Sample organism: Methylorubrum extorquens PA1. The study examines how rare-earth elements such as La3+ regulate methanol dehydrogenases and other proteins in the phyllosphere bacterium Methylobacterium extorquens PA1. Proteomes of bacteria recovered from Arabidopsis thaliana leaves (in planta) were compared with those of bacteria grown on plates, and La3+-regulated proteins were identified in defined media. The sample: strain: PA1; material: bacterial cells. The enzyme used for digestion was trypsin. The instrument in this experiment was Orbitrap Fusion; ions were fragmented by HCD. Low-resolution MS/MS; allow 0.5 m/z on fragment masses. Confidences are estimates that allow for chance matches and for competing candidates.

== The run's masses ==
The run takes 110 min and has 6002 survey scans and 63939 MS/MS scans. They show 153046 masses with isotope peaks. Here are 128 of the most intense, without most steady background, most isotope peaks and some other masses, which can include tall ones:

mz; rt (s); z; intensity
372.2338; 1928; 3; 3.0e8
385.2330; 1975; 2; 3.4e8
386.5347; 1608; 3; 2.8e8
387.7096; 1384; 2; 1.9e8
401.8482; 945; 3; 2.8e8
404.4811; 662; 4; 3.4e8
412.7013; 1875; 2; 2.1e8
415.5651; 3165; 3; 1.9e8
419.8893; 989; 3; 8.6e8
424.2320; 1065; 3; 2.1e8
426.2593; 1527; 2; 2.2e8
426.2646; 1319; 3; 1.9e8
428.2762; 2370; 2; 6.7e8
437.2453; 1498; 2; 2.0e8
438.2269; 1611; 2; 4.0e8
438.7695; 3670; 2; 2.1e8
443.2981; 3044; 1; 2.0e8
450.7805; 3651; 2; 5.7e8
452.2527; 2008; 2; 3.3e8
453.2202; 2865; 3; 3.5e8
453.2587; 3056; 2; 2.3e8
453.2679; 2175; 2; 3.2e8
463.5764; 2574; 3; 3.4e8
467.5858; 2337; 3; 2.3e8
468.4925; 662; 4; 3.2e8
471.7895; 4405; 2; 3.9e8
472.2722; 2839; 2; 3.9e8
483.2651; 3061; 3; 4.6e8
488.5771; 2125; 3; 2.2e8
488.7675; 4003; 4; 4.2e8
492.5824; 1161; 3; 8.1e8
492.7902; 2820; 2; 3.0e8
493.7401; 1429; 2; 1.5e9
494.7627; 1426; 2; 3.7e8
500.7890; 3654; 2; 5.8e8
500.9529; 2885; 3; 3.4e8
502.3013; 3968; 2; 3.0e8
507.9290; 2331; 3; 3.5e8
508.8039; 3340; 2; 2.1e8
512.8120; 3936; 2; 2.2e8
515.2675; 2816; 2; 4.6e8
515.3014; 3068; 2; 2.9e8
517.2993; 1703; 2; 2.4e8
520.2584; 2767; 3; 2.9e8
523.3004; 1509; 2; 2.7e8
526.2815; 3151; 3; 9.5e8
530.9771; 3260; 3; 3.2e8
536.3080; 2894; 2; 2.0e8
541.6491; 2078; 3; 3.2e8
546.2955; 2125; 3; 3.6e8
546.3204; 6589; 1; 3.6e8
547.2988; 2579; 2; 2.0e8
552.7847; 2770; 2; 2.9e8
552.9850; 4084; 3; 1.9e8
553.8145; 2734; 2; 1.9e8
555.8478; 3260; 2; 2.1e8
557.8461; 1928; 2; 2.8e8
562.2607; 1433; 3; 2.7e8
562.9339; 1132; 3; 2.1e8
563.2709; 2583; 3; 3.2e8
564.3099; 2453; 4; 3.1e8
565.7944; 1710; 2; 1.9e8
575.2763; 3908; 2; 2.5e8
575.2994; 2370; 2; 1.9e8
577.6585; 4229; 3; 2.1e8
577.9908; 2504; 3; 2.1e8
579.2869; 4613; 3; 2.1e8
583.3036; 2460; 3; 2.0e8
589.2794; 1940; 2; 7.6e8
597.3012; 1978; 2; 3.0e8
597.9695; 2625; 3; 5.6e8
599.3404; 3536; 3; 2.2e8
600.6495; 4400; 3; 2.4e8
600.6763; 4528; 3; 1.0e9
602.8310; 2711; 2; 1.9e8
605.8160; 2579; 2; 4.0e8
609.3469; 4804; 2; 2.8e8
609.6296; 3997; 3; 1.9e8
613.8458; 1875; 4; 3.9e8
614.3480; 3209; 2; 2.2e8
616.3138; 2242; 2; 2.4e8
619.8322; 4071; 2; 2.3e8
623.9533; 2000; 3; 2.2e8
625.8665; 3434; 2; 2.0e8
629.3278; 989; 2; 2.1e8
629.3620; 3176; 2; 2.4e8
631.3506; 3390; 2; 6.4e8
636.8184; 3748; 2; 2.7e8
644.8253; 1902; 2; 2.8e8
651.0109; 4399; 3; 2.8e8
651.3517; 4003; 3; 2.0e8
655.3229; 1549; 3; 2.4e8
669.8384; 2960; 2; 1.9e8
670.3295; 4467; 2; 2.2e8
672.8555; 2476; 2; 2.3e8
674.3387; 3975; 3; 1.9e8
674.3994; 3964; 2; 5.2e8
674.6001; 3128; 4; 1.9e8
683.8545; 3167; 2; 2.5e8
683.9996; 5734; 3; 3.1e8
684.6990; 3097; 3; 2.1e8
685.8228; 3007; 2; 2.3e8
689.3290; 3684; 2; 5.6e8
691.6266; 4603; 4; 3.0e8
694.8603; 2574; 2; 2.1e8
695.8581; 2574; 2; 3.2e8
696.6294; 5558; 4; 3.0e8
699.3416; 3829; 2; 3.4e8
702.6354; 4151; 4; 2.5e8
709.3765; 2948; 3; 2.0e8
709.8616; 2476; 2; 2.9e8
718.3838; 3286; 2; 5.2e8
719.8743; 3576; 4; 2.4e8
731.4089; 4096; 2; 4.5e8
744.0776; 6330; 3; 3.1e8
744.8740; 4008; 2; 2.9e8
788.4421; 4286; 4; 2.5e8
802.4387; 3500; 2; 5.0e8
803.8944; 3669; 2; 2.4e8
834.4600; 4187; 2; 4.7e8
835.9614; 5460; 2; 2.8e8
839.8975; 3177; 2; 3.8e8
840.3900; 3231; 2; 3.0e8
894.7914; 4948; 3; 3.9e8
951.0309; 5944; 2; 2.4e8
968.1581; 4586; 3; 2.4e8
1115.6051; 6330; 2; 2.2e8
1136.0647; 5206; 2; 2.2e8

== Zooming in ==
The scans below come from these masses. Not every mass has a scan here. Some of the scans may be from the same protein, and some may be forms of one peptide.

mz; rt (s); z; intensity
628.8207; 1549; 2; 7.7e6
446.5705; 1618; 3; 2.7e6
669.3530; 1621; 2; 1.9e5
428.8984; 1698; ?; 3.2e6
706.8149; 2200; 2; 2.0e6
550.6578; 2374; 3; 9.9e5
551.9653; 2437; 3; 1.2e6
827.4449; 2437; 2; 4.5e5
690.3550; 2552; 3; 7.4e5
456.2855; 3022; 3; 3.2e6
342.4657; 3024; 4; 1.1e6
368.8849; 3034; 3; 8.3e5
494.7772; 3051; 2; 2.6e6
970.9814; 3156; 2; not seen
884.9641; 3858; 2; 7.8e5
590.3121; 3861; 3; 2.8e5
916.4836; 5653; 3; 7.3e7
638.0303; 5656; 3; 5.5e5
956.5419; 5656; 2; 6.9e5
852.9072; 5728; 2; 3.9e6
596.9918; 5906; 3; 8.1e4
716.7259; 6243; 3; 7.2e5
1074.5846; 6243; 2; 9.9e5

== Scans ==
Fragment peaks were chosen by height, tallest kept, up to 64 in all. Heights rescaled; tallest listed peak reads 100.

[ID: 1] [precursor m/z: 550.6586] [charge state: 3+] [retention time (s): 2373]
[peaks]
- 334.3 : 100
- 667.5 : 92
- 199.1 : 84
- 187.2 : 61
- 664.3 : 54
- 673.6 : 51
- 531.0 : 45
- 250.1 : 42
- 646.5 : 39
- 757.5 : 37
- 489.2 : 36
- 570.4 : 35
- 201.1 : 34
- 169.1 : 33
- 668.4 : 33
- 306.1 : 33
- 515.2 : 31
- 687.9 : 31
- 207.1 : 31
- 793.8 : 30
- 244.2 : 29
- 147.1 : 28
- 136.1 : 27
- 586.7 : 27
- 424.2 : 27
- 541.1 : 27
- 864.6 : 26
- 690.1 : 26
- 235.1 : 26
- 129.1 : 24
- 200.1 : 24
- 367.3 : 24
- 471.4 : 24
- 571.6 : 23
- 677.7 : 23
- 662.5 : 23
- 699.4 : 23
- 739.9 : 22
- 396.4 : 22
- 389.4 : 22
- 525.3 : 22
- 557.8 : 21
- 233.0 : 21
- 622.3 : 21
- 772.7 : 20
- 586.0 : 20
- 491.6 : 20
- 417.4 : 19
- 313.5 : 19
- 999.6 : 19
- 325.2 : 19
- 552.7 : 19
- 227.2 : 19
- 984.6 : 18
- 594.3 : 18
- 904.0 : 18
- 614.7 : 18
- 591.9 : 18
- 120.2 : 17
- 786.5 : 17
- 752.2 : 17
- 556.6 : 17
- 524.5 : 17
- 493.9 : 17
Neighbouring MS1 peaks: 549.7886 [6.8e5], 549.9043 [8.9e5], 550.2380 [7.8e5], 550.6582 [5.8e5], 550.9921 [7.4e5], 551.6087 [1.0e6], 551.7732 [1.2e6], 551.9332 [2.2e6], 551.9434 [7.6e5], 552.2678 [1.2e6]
Peaks accounted for: 147.1 y1 | 244.2 y2 | 471.4 y5 | 570.4 y6 | 667.5 y7 | 334.3 y7 2+ | 227.2 b2 | 699.4 b7 | 541.1 b11 2+ | 129.1 y1-H2O | 325.2 y3-H2O | 199.1 a2 | 668.4 y7 isotope
Call: LIAKDGTVGQPVAGVPK
How sure: 0.99
Protein: PQQ-dependent aldose sugar dehydrogenase (Asd), signal peptide (yliI, A0A1P8QND1, Methylorubrum extorquens)

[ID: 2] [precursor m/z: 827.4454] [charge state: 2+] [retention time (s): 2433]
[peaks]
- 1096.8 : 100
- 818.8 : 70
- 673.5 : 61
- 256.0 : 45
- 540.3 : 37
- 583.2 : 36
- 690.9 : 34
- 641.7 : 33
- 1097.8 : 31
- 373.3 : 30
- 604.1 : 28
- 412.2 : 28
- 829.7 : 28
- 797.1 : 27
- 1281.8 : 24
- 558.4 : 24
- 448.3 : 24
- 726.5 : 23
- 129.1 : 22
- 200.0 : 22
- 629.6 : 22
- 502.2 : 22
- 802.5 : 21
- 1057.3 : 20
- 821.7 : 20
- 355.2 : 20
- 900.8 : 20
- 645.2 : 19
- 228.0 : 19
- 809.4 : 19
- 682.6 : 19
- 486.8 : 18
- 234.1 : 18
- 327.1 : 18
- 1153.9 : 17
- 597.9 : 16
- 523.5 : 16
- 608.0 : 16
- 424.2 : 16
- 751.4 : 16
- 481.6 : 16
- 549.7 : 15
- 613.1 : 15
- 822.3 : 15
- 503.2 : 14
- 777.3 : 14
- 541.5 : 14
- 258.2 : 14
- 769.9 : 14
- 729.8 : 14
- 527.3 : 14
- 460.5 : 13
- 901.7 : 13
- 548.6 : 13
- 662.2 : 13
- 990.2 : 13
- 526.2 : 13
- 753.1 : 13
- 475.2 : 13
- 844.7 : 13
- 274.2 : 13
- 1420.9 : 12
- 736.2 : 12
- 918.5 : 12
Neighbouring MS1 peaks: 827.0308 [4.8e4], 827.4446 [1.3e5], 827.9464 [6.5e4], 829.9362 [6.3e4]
Peaks accounted for: 448.3 y4 | 673.5 y6 | 829.7 y8 | 900.8 y9 | 1096.8 y11 | 613.1 y12 2+ | 1281.8 y13 | 641.7 y13 2+ | 690.9 y14 2+ | 274.2 b3 | 373.3 b4 | 1420.9 b15 | 355.2 b4-H2O | 540.3 b6-H2O | 726.5 a8 | 558.4 b6 or y5-H2O | 604.1 b13 2+ or y12-H2O 2+ | 818.8 p-H2O 2+ | 901.7 y9 isotope | 1097.8 y11 isotope
Call: DGTVGQPVAGVPKVDSK
How sure: 0.99
Protein: PQQ-dependent aldose sugar dehydrogenase (Asd), signal peptide (yliI, A0A1P8QND1, Methylorubrum extorquens)

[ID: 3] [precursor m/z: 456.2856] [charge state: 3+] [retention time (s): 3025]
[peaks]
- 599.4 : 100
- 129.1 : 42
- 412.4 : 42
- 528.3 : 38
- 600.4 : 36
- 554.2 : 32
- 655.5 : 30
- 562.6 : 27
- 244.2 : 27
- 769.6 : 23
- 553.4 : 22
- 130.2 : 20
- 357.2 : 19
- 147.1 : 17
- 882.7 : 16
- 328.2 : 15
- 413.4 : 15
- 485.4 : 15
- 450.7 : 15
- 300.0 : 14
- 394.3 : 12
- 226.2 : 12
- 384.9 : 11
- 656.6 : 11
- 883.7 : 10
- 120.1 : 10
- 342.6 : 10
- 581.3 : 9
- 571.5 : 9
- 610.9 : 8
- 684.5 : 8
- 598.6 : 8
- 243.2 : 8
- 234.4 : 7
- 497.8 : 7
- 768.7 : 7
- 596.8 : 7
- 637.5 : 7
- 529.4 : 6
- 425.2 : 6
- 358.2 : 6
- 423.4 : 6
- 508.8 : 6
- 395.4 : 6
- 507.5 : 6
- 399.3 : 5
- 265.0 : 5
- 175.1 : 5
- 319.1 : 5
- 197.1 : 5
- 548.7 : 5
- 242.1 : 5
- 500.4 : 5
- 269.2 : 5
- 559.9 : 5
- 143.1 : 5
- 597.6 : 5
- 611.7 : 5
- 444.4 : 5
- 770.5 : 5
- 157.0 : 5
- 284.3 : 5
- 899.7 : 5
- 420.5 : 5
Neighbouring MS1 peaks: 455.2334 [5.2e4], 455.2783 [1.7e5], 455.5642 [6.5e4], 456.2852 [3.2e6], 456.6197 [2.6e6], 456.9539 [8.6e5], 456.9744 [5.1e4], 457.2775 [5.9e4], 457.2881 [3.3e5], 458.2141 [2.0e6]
Peaks accounted for: 147.1 y1 | 244.2 y2 | 357.2 y3 | 485.4 y4 | 598.6 y5 | 655.5 y6 | 328.2 y6 2+ | 768.7 y7 | 384.9 y7 2+ | 420.5 y8 2+ | 399.3 b3 | 528.3 b4 | 599.4 b5 | 769.6 b7 | 882.7 b8 | 562.6 b10 2+ | 129.1 y1-H2O | 226.2 y2-H2O | 269.2 b2-NH3 | 553.4 b10-H2O 2+ | 450.7 p-H2O 3+ | 358.2 y3 isotope | 529.4 b4 isotope | 600.4 b5 isotope | 656.6 y6 isotope | 770.5 b7 isotope | 883.7 b8 isotope
Call: ERLEALGLKLPK
How sure: 0.95
Protein: Endoribonuclease L-PSP (BK022_25960, A0A1S1P1T9, Methylorubrum extorquens)

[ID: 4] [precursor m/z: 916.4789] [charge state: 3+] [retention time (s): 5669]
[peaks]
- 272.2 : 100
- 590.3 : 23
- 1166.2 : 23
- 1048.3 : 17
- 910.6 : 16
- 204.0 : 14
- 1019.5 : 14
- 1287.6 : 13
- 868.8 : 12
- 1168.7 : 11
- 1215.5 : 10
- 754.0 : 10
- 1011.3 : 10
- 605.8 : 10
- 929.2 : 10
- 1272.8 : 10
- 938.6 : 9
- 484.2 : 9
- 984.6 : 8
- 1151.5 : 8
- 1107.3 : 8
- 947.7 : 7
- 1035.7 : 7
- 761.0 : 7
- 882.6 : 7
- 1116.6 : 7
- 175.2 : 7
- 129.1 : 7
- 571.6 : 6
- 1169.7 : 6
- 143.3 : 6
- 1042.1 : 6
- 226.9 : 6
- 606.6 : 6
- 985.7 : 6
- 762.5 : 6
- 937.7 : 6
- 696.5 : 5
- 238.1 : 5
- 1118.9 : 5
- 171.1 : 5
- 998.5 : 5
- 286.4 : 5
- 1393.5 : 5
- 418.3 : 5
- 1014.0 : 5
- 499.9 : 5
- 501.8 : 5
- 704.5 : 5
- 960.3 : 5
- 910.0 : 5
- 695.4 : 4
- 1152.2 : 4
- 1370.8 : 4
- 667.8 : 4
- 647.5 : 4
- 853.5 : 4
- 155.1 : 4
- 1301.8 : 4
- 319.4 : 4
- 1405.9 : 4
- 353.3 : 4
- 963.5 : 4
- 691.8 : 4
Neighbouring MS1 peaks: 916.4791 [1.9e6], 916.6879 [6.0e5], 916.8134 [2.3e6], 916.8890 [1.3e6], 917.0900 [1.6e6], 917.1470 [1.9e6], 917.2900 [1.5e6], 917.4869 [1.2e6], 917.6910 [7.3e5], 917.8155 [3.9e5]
Peaks accounted for: none
Call: no confident match

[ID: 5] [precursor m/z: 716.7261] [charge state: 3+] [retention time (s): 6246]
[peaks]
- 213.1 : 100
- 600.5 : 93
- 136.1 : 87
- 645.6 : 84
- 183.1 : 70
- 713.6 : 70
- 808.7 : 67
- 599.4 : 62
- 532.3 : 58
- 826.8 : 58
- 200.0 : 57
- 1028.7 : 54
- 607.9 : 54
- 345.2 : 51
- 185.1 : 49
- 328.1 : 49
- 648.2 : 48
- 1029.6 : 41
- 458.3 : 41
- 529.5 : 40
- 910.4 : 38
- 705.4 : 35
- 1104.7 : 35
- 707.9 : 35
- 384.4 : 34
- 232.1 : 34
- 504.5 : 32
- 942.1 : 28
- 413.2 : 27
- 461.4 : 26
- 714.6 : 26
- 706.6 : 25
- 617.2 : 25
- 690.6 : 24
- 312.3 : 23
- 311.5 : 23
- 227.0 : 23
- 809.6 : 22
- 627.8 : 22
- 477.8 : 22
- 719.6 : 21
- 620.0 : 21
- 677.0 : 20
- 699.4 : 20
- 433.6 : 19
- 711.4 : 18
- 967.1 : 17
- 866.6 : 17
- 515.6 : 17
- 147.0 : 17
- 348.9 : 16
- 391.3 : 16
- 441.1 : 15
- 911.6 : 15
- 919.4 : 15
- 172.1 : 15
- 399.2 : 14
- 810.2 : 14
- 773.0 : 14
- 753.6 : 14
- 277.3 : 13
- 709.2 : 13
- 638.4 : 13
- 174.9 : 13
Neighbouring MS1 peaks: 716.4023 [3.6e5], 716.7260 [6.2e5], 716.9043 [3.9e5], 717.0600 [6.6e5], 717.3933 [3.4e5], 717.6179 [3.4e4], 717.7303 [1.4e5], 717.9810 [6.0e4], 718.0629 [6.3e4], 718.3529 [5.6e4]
Peaks accounted for: 147.0 y1 | 461.4 y4 | 532.3 y5 | 645.6 y6 | 1028.7 y9 | 620.0 y11 2+ | 919.4 y17 2+ | 213.1 b2 | 312.3 b3 | 504.5 b10 2+ | 753.6 y14-H2O 2+ | 391.3 b4-H2O | 185.1 a2 | 808.7 y7 or b15 2+ | 136.1 immonium Y | 1029.6 y9 isotope
Call: IVVPESVADPLGYYLANTVK
How sure: 0.99
Protein: UDP-glucose 4-epimerase (galE, A0A2N9AP25, Methylorubrum extorquens)

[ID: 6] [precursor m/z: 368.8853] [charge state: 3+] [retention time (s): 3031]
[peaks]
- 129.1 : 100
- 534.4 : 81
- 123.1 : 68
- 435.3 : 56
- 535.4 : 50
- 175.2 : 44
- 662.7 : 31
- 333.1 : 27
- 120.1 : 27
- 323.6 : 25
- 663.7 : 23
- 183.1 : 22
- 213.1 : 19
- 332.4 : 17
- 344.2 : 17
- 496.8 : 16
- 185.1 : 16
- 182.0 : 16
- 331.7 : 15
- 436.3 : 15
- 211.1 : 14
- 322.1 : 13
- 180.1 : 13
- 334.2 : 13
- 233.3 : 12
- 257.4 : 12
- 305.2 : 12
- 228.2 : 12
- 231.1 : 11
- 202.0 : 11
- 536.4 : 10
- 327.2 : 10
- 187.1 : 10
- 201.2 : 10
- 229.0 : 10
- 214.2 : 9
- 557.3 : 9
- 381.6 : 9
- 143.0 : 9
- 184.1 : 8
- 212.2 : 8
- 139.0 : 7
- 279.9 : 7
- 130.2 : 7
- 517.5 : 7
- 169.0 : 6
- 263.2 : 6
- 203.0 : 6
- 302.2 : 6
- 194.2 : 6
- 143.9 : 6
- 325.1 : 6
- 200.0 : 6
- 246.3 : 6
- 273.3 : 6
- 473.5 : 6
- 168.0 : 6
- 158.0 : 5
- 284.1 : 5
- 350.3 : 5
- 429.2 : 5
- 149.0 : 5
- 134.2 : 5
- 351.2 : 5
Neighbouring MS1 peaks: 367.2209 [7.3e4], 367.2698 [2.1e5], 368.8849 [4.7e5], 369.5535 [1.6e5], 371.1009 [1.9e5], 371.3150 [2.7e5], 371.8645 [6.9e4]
Peaks accounted for: 175.2 y1 | 322.1 y2 | 435.3 y3 | 534.4 y4 | 662.7 y5 | 331.7 y5 2+ | 381.6 y6 2+ | 344.2 b3 | 305.2 y2-NH3 | 213.1 b4-H2O 2+ | 201.2 a2 | 120.1 immonium F | 436.3 y3 isotope
Call: LDDVKVIFR
How sure: 0.99
Protein: PQQ-dependent aldose sugar dehydrogenase (Asd), signal peptide (yliI, A0A1P8QND1, Methylorubrum extorquens)

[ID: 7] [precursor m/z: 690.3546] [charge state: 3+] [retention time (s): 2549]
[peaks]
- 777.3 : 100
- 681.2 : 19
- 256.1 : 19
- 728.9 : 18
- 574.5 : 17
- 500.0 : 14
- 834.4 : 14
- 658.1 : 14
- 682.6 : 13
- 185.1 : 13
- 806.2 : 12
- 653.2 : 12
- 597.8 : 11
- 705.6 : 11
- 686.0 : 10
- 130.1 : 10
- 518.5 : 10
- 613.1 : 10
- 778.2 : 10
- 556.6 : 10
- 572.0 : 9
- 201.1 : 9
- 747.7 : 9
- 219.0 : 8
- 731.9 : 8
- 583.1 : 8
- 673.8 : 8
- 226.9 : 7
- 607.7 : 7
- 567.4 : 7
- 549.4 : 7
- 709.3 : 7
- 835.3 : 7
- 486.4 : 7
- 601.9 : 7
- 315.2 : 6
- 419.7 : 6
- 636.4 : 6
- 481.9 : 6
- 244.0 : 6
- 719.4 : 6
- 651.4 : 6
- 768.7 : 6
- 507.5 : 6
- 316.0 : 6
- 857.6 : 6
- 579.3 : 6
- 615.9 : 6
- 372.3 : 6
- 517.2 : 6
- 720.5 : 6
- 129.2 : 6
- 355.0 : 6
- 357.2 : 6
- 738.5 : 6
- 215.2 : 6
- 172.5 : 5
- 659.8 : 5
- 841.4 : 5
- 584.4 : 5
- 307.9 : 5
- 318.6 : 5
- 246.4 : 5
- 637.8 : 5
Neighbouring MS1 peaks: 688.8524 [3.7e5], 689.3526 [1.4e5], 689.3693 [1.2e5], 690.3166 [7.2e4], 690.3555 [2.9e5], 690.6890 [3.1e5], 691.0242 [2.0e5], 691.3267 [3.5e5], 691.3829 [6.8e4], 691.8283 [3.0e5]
Peaks accounted for: 574.5 y5 | 857.6 y8 | 615.9 y11 2+ | 728.9 y13 2+ | 777.3 y14 2+ | 518.5 y14 3+ | 556.6 y15 3+ | 517.2 b5 | 130.1 y1-NH3 | 185.1 b2-H2O | 256.1 b3-H2O | 597.8 b11-H2O 2+ | 834.4 b16 2+ or y15 2+
Call: TTAENPPQEEDLAVATVRK
How sure: 0.99
Protein: Aspartate ammonia-lyase (KEC54_22300, A0AAX3WC87, Methylorubrum extorquens)

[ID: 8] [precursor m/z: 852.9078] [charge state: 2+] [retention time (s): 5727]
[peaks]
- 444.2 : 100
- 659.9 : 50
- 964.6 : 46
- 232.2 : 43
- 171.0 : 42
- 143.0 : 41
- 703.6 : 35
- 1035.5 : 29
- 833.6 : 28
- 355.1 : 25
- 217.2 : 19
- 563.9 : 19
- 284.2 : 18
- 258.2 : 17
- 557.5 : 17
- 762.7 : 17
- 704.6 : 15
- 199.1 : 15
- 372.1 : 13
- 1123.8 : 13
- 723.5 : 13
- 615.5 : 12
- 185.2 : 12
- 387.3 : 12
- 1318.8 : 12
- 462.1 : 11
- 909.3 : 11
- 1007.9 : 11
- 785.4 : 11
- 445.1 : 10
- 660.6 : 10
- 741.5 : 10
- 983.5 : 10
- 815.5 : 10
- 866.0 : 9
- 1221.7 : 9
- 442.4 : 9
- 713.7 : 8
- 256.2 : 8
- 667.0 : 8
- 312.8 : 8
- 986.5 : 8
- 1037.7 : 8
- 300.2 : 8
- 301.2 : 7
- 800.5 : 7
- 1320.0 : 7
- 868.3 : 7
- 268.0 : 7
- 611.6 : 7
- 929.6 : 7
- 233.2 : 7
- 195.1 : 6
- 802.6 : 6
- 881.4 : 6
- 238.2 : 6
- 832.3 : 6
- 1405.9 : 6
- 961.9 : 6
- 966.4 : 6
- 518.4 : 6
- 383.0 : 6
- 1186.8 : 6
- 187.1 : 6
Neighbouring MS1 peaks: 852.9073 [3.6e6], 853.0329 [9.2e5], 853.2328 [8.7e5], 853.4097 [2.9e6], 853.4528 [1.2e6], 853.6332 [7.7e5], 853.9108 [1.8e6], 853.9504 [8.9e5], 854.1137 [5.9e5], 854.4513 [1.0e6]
Peaks accounted for: 232.2 y2 | 444.2 y4 | 557.5 y5 | 833.6 y7 | 964.6 y8 | 1035.5 y9 | 518.4 y9 2+ | 1221.7 y10 | 611.6 y10 2+ | 1318.8 y11 | 659.9 y11 2+ | 1405.9 y12 | 703.6 y12 2+ | 171.0 b2 | 300.2 b3 | 387.3 b4 | 741.5 b7 | 723.5 b7-H2O | 983.5 b9-H2O | 143.0 a2 | 815.5 y7-H2O or y14-H2O 2+ | 445.1 y4 isotope | 1320.0 y11 isotope
Call: GLESPWAMEFLPDGR
How sure: 0.99
Protein: PQQ-dependent aldose sugar dehydrogenase (Asd), signal peptide (yliI, A0A1P8QND1, Methylorubrum extorquens)

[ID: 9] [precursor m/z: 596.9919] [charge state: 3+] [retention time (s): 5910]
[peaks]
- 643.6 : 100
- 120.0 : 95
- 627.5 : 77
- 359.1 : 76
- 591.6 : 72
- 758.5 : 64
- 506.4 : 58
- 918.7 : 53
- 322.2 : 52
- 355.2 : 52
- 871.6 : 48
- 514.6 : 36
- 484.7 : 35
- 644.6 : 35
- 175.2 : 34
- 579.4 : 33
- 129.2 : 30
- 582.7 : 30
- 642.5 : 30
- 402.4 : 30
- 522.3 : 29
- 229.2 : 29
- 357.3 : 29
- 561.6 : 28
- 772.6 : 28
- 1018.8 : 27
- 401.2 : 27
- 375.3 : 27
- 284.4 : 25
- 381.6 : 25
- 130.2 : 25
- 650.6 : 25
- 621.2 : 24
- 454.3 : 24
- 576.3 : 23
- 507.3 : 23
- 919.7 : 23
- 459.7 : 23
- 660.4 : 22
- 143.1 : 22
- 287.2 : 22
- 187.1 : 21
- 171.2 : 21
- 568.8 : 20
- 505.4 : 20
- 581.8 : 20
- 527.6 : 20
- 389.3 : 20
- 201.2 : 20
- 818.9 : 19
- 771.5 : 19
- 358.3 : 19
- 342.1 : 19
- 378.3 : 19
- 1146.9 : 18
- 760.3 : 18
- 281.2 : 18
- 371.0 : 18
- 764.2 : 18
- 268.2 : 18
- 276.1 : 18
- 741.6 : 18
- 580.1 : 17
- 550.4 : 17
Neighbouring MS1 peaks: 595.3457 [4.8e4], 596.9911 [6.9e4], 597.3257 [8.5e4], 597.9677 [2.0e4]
Peaks accounted for: 175.2 y1 | 359.1 y3 | 506.4 y4 | 643.6 y5 | 322.2 y5 2+ | 771.5 y6 | 918.7 y7 | 581.8 y9 2+ | 401.2 b3 | 201.2 b3 2+ | 514.6 b4 | 627.5 b5 | 758.5 b6 | 871.6 b7 | 1018.8 b8 | 1146.9 b9 | 642.5 b10 2+ | 772.6 b12 2+ | 229.2 y2-NH3 | 268.2 b2-H2O | 129.2 a1 | 120.0 immonium F | 507.3 y4 isotope | 644.6 y5 isotope | 919.7 y7 isotope
Call: REDILMLFQHFLAR
How sure: 0.99
Protein: Sigma-54-dependent Fis family transcriptional regulator (KEC54_17000, A0AAX3WC78, Methylorubrum extorquens)

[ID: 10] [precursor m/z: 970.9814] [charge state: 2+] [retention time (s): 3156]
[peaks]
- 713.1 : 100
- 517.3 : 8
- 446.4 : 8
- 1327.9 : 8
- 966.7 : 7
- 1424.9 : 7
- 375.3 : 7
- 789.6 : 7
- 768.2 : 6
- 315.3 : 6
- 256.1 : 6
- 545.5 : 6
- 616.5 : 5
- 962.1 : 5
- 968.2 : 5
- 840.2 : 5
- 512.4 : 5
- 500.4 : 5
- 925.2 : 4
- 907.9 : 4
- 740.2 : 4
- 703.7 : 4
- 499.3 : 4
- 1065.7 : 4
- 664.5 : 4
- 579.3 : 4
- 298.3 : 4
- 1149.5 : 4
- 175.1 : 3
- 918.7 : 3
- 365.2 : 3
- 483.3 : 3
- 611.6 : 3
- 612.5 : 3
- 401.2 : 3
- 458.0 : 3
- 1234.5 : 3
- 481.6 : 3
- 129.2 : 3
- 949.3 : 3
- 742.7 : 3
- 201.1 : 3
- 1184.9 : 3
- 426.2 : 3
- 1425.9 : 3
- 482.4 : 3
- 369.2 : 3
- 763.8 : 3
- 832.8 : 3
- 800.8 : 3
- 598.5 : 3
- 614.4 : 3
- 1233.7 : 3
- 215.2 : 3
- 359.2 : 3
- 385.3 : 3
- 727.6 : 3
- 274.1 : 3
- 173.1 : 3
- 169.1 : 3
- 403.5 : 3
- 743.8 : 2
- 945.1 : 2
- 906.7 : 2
Against scan 7, this peptide measures about 128.09 Da lighter. Recurring here: that scan's b5. Moved by the same mass, divided by the ion's charge: that scan's y5 to 446.4 (y4 here), y13 2+ to 664.5 (y12 2+ here), y14 2+ to 713.1 (y13 2+ here).
Peaks accounted for: 446.4 y4 | 545.5 y5 | 616.5 y6 | 1327.9 y12 | 664.5 y12 2+ | 1424.9 y13 | 713.1 y13 2+ | 517.3 b5 | 614.4 b6 | 598.5 y6-H2O | 385.3 b4-H2O | 499.3 b5-H2O | 500.4 b5-NH3 | 962.1 p-H2O 2+ | 1425.9 y13 isotope
Call: TTAENPPQEEDLAVATVR
How sure: 0.98
Protein: Aspartate ammonia-lyase (KEC54_22300, A0AAX3WC87, Methylorubrum extorquens)

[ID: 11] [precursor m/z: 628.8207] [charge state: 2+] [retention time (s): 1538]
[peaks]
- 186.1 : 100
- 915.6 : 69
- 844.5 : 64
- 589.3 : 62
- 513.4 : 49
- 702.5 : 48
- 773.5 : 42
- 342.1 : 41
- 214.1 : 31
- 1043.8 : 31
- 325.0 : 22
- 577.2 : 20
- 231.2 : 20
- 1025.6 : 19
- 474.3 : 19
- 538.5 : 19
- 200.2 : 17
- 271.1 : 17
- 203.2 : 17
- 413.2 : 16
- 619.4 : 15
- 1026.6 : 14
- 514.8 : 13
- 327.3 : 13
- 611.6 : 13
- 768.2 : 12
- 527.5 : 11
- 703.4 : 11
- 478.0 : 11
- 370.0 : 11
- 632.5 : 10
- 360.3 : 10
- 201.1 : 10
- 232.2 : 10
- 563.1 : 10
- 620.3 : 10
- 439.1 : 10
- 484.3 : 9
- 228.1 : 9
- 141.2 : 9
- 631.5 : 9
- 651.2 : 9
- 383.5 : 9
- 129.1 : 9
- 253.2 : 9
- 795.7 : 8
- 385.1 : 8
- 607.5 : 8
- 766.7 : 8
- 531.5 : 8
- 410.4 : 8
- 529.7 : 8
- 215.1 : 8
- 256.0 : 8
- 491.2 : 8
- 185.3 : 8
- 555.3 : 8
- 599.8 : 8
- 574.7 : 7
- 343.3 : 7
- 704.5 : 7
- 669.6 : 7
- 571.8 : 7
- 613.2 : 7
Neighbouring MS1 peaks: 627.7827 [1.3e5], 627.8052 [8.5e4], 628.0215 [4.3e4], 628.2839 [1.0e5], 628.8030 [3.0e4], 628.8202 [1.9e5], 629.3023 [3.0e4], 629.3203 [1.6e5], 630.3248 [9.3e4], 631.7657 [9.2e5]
Peaks accounted for: 232.2 y2 | 360.3 y3 | 474.3 y4 | 589.3 y5 | 702.5 y6 | 773.5 y7 | 844.5 y8 | 915.6 y9 | 1043.8 y10 | 571.8 y11 2+ | 214.1 b2 | 342.1 b3 | 413.2 b4 | 484.3 b5 | 555.3 b6 | 1025.6 b10 | 186.1 a2 | 703.4 y6 isotope
Call: NVQAAALDNQGR
How sure: 0.99
Protein: PQQ-dependent aldose sugar dehydrogenase (Asd), signal peptide (yliI, A0A1P8QND1, Methylorubrum extorquens)

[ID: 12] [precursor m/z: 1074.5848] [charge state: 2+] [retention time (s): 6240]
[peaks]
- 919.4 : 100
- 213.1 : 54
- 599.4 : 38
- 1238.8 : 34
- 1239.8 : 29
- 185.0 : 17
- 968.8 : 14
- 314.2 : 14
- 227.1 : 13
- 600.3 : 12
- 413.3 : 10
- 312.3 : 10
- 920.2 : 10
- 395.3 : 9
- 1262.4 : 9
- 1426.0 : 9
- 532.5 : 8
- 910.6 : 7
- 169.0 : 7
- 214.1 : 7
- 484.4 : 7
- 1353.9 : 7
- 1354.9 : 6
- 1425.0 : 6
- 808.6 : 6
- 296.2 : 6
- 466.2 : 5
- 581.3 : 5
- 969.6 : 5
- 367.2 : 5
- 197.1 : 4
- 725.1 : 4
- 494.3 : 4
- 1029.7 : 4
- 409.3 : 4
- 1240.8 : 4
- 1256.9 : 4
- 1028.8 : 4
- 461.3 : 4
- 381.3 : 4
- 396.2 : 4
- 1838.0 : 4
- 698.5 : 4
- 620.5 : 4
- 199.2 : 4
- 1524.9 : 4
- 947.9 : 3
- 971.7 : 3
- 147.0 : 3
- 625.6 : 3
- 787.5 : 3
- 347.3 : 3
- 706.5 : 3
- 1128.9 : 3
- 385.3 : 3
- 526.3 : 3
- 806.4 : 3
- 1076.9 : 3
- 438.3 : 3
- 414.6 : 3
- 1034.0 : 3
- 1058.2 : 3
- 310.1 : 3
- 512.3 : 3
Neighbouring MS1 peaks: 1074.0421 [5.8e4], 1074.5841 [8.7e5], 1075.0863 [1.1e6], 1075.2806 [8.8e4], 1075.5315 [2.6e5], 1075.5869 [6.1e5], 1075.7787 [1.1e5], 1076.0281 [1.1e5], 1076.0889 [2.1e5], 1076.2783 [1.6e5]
The same neutral mass as scan 5, in a different charge state and at about the same time. The peaks in common include that scan's b2, b3, y4, y5, y9 and y17 2+.
Peaks accounted for: 347.3 y3 | 461.3 y4 | 532.5 y5 | 808.6 y7 | 971.7 y8 | 1028.8 y9 | 1238.8 y11 | 1353.9 y12 | 1425.0 y13 | 919.4 y17 2+ | 968.8 y18 2+ | 213.1 b2 | 312.3 b3 | 409.3 b4 | 625.6 b6 | 910.6 b9 | 706.5 b7-H2O | 185.0 a2 | 381.3 a4 | 1239.8 y11 isotope | 1354.9 y12 isotope
Call: IVVPESVADPLGYYLANTVK
How sure: 0.99
Protein: UDP-glucose 4-epimerase (galE, A0A2N9AP25, Methylorubrum extorquens)

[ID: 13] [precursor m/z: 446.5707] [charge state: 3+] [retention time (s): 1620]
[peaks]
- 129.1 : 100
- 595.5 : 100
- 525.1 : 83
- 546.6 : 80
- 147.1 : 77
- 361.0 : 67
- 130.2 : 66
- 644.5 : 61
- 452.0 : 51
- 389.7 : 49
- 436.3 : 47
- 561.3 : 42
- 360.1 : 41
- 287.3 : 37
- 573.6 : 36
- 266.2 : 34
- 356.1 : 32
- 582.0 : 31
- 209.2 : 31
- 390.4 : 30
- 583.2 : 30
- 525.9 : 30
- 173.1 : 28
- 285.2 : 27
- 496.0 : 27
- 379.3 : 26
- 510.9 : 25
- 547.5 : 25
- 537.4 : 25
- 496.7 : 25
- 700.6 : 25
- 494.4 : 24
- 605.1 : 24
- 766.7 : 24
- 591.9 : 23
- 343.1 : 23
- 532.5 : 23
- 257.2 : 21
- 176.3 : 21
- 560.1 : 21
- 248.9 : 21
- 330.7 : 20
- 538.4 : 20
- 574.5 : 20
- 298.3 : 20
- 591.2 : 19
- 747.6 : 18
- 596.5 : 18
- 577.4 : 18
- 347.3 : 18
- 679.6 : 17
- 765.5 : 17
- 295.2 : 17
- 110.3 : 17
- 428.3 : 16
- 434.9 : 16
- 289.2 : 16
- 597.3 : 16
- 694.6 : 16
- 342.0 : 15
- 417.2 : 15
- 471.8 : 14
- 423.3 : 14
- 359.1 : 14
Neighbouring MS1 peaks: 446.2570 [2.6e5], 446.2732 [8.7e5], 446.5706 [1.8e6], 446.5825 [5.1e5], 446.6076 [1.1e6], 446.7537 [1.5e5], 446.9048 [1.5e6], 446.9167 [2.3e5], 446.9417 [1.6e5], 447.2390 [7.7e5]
Peaks accounted for: 147.1 y1 | 289.2 y3 | 436.3 y4 | 573.6 y5 | 287.3 y5 2+ | 644.5 y6 | 266.2 b2 | 379.3 b3 | 494.4 b4 | 595.5 b5 | 298.3 b5 2+ | 694.6 b6 | 765.5 b7 | 452.0 b8 2+ | 577.4 b5-H2O
Call: HQIDTVAHFAAK
How sure: 0.99
Protein: UDP-glucose 4-epimerase (galE, A0A2N9AP25, Methylorubrum extorquens)

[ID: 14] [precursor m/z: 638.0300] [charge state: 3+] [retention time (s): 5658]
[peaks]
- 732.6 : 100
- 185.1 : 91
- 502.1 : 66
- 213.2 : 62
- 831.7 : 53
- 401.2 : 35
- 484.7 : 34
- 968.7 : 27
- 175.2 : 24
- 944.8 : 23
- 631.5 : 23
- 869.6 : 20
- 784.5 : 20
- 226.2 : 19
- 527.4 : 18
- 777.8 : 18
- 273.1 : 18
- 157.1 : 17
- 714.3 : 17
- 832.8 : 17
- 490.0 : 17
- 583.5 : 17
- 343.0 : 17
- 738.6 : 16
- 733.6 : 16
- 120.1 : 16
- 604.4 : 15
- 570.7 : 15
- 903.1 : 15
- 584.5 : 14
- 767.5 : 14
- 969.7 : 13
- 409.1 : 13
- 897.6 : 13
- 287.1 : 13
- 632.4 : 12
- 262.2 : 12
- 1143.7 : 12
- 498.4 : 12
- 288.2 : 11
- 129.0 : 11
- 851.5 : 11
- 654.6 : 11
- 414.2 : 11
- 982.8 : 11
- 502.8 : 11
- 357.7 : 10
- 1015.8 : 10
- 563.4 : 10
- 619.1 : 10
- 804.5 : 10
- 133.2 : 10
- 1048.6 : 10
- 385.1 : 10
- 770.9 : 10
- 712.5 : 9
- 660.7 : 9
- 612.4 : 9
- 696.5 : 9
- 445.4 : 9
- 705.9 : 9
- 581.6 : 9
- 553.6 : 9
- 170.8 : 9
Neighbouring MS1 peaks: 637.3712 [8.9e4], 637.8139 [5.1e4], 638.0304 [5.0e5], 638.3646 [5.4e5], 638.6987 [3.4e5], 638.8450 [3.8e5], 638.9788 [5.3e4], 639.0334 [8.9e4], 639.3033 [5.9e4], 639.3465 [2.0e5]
Peaks accounted for: 175.2 y1 | 401.2 y3 | 631.5 y5 | 732.6 y6 | 831.7 y7 | 944.8 y8 | 1015.8 y9 | 1143.7 y10 | 213.2 b2 | 583.5 b6 | 654.6 b7 | 897.6 b9 | 968.7 b10 | 869.6 b17 2+ | 185.1 a2 | 484.7 b10 2+ or b5 | 733.6 y6 isotope | 832.8 y7 isotope | 969.7 b10 isotope
Call: LVVGDVADQALVTETILR
How sure: 0.99
Protein: UDP-glucose 4-epimerase (galE, A0A2N9AP25, Methylorubrum extorquens)

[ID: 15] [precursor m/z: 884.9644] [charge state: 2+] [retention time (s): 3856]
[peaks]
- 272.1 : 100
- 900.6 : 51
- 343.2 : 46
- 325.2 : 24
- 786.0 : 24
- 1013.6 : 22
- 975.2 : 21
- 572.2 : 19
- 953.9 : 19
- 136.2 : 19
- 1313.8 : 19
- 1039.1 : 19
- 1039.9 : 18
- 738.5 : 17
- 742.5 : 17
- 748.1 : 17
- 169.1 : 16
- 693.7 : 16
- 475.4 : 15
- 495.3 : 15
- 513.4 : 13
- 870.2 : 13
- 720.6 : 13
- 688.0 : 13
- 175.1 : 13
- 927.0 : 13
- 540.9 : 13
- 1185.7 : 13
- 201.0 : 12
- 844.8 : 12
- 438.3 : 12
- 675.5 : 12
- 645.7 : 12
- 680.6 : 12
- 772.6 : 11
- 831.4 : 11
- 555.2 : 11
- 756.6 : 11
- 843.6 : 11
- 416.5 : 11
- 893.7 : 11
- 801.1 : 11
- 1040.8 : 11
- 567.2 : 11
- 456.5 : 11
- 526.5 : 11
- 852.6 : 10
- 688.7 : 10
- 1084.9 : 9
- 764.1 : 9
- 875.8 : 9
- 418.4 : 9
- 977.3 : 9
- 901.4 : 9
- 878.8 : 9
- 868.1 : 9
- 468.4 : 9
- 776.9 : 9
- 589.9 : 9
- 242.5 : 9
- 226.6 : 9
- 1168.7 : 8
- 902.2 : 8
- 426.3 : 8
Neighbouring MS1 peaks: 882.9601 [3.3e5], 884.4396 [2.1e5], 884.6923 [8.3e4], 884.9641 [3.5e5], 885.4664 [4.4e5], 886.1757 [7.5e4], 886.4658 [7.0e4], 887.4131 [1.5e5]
Peaks accounted for: 175.1 y1 | 272.1 y2 | 572.2 y5 | 742.5 y7 | 843.6 y8 | 900.6 y9 | 1013.6 y10 | 1185.7 y12 | 1313.8 y14 | 343.2 b3 | 456.5 b4 | 513.4 b5 | 756.6 b8 | 1168.7 y12-NH3 | 325.2 b3-H2O | 438.3 b4-H2O | 495.3 b5-H2O | 738.5 b8-H2O | 201.0 a2
Call: EVNLGATAIGTGINADPR
How sure: 0.99
Protein: Aspartate ammonia-lyase (KEC54_22300, A0AAX3WC87, Methylorubrum extorquens)

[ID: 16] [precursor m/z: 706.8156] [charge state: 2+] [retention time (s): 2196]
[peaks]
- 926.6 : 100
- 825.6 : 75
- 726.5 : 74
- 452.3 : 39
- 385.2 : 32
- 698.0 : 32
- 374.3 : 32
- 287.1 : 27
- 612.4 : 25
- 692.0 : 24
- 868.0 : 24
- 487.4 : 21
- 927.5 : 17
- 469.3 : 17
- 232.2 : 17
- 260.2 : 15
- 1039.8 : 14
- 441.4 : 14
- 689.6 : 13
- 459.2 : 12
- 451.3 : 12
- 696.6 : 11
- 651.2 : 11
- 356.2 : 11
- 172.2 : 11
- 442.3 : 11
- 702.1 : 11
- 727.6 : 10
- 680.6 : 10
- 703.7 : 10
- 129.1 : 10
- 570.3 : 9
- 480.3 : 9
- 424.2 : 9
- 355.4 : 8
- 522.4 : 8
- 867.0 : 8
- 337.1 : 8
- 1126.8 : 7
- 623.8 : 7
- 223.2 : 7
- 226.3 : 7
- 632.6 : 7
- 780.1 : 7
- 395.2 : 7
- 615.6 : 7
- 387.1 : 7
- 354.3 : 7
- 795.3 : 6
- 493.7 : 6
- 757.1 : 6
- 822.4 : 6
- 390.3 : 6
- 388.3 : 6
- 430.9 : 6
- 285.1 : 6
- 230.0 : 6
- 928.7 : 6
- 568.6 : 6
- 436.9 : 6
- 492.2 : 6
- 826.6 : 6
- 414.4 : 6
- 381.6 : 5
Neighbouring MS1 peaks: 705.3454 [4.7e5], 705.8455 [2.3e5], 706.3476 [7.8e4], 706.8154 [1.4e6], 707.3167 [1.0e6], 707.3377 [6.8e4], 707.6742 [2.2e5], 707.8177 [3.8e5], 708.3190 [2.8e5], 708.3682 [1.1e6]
Peaks accounted for: 232.2 y2 | 395.2 y3 | 452.3 y4 | 612.4 y5 | 726.5 y6 | 825.6 y7 | 926.6 y8 | 1039.8 y9 | 172.2 b3 | 374.3 b5 | 487.4 b6 | 356.2 b5-H2O | 469.3 b6-H2O | 570.3 b7-H2O | 698.0 p-H2O 2+ | 727.6 y6 isotope | 826.6 y7 isotope | 927.5 y8 isotope
Call: GGGDSLTVNC[Carbamidomethyl]GYGR
How sure: 0.99
Protein: UDP-glucose 4-epimerase (galE, A0A2N9AP25, Methylorubrum extorquens)

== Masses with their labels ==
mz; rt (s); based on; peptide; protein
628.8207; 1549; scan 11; NVQAAALDNQGR; yliI
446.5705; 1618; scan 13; HQIDTVAHFAAK; galE
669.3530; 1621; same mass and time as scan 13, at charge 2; HQIDTVAHFAAK; galE
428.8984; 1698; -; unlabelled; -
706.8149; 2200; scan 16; GGGDSLTVNC[Carbamidomethyl]GYGR; galE
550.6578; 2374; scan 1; LIAKDGTVGQPVAGVPK; yliI
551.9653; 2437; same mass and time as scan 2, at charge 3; DGTVGQPVAGVPKVDSK; yliI
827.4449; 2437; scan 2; DGTVGQPVAGVPKVDSK; yliI
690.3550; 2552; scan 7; TTAENPPQEEDLAVATVRK; Aspartate ammonia-lyase (A0AAX3WC87)
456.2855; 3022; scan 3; ERLEALGLKLPK; Endoribonuclease L-PSP (A0A1S1P1T9)
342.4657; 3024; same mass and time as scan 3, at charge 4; ERLEALGLKLPK; Endoribonuclease L-PSP (A0A1S1P1T9)
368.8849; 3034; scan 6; LDDVKVIFR; yliI
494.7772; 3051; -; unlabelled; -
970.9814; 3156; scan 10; TTAENPPQEEDLAVATVR; Aspartate ammonia-lyase (A0AAX3WC87)
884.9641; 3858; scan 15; EVNLGATAIGTGINADPR; Aspartate ammonia-lyase (A0AAX3WC87)
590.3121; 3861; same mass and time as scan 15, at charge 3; EVNLGATAIGTGINADPR; Aspartate ammonia-lyase (A0AAX3WC87)
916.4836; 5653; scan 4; unlabelled; -
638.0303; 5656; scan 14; LVVGDVADQALVTETILR; galE
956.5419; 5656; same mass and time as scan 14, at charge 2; LVVGDVADQALVTETILR; galE
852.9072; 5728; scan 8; GLESPWAMEFLPDGR; yliI
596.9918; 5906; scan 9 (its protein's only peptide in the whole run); REDILMLFQHFLAR; Sigma-54-dependent Fis family transcriptional regulator (A0AAX3WC78) (rests on one peptide)
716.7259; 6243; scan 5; IVVPESVADPLGYYLANTVK; galE
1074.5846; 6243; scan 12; IVVPESVADPLGYYLANTVK; galE

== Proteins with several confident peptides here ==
- Scans 1, 2, 6, 8 and 11: 5 peptides of PQQ-dependent aldose sugar dehydrogenase (Asd), signal peptide (yliI, A0A1P8QND1, Methylorubrum extorquens). These scans cover residues 90-104, 116-136, 186-194 and 275-286 of its 428 residues.
- Scans 5, 12, 13, 14 and 16: 4 peptides of UDP-glucose 4-epimerase (galE, A0A2N9AP25, Methylorubrum extorquens). These scans cover residues 48-97 and 243-256 of its 330 residues.
- Scans 7, 10 and 15: 3 peptides of Aspartate ammonia-lyase (KEC54_22300, A0AAX3WC87, Methylorubrum extorquens). These scans cover residues 84-102 and 332-349 of its 580 residues.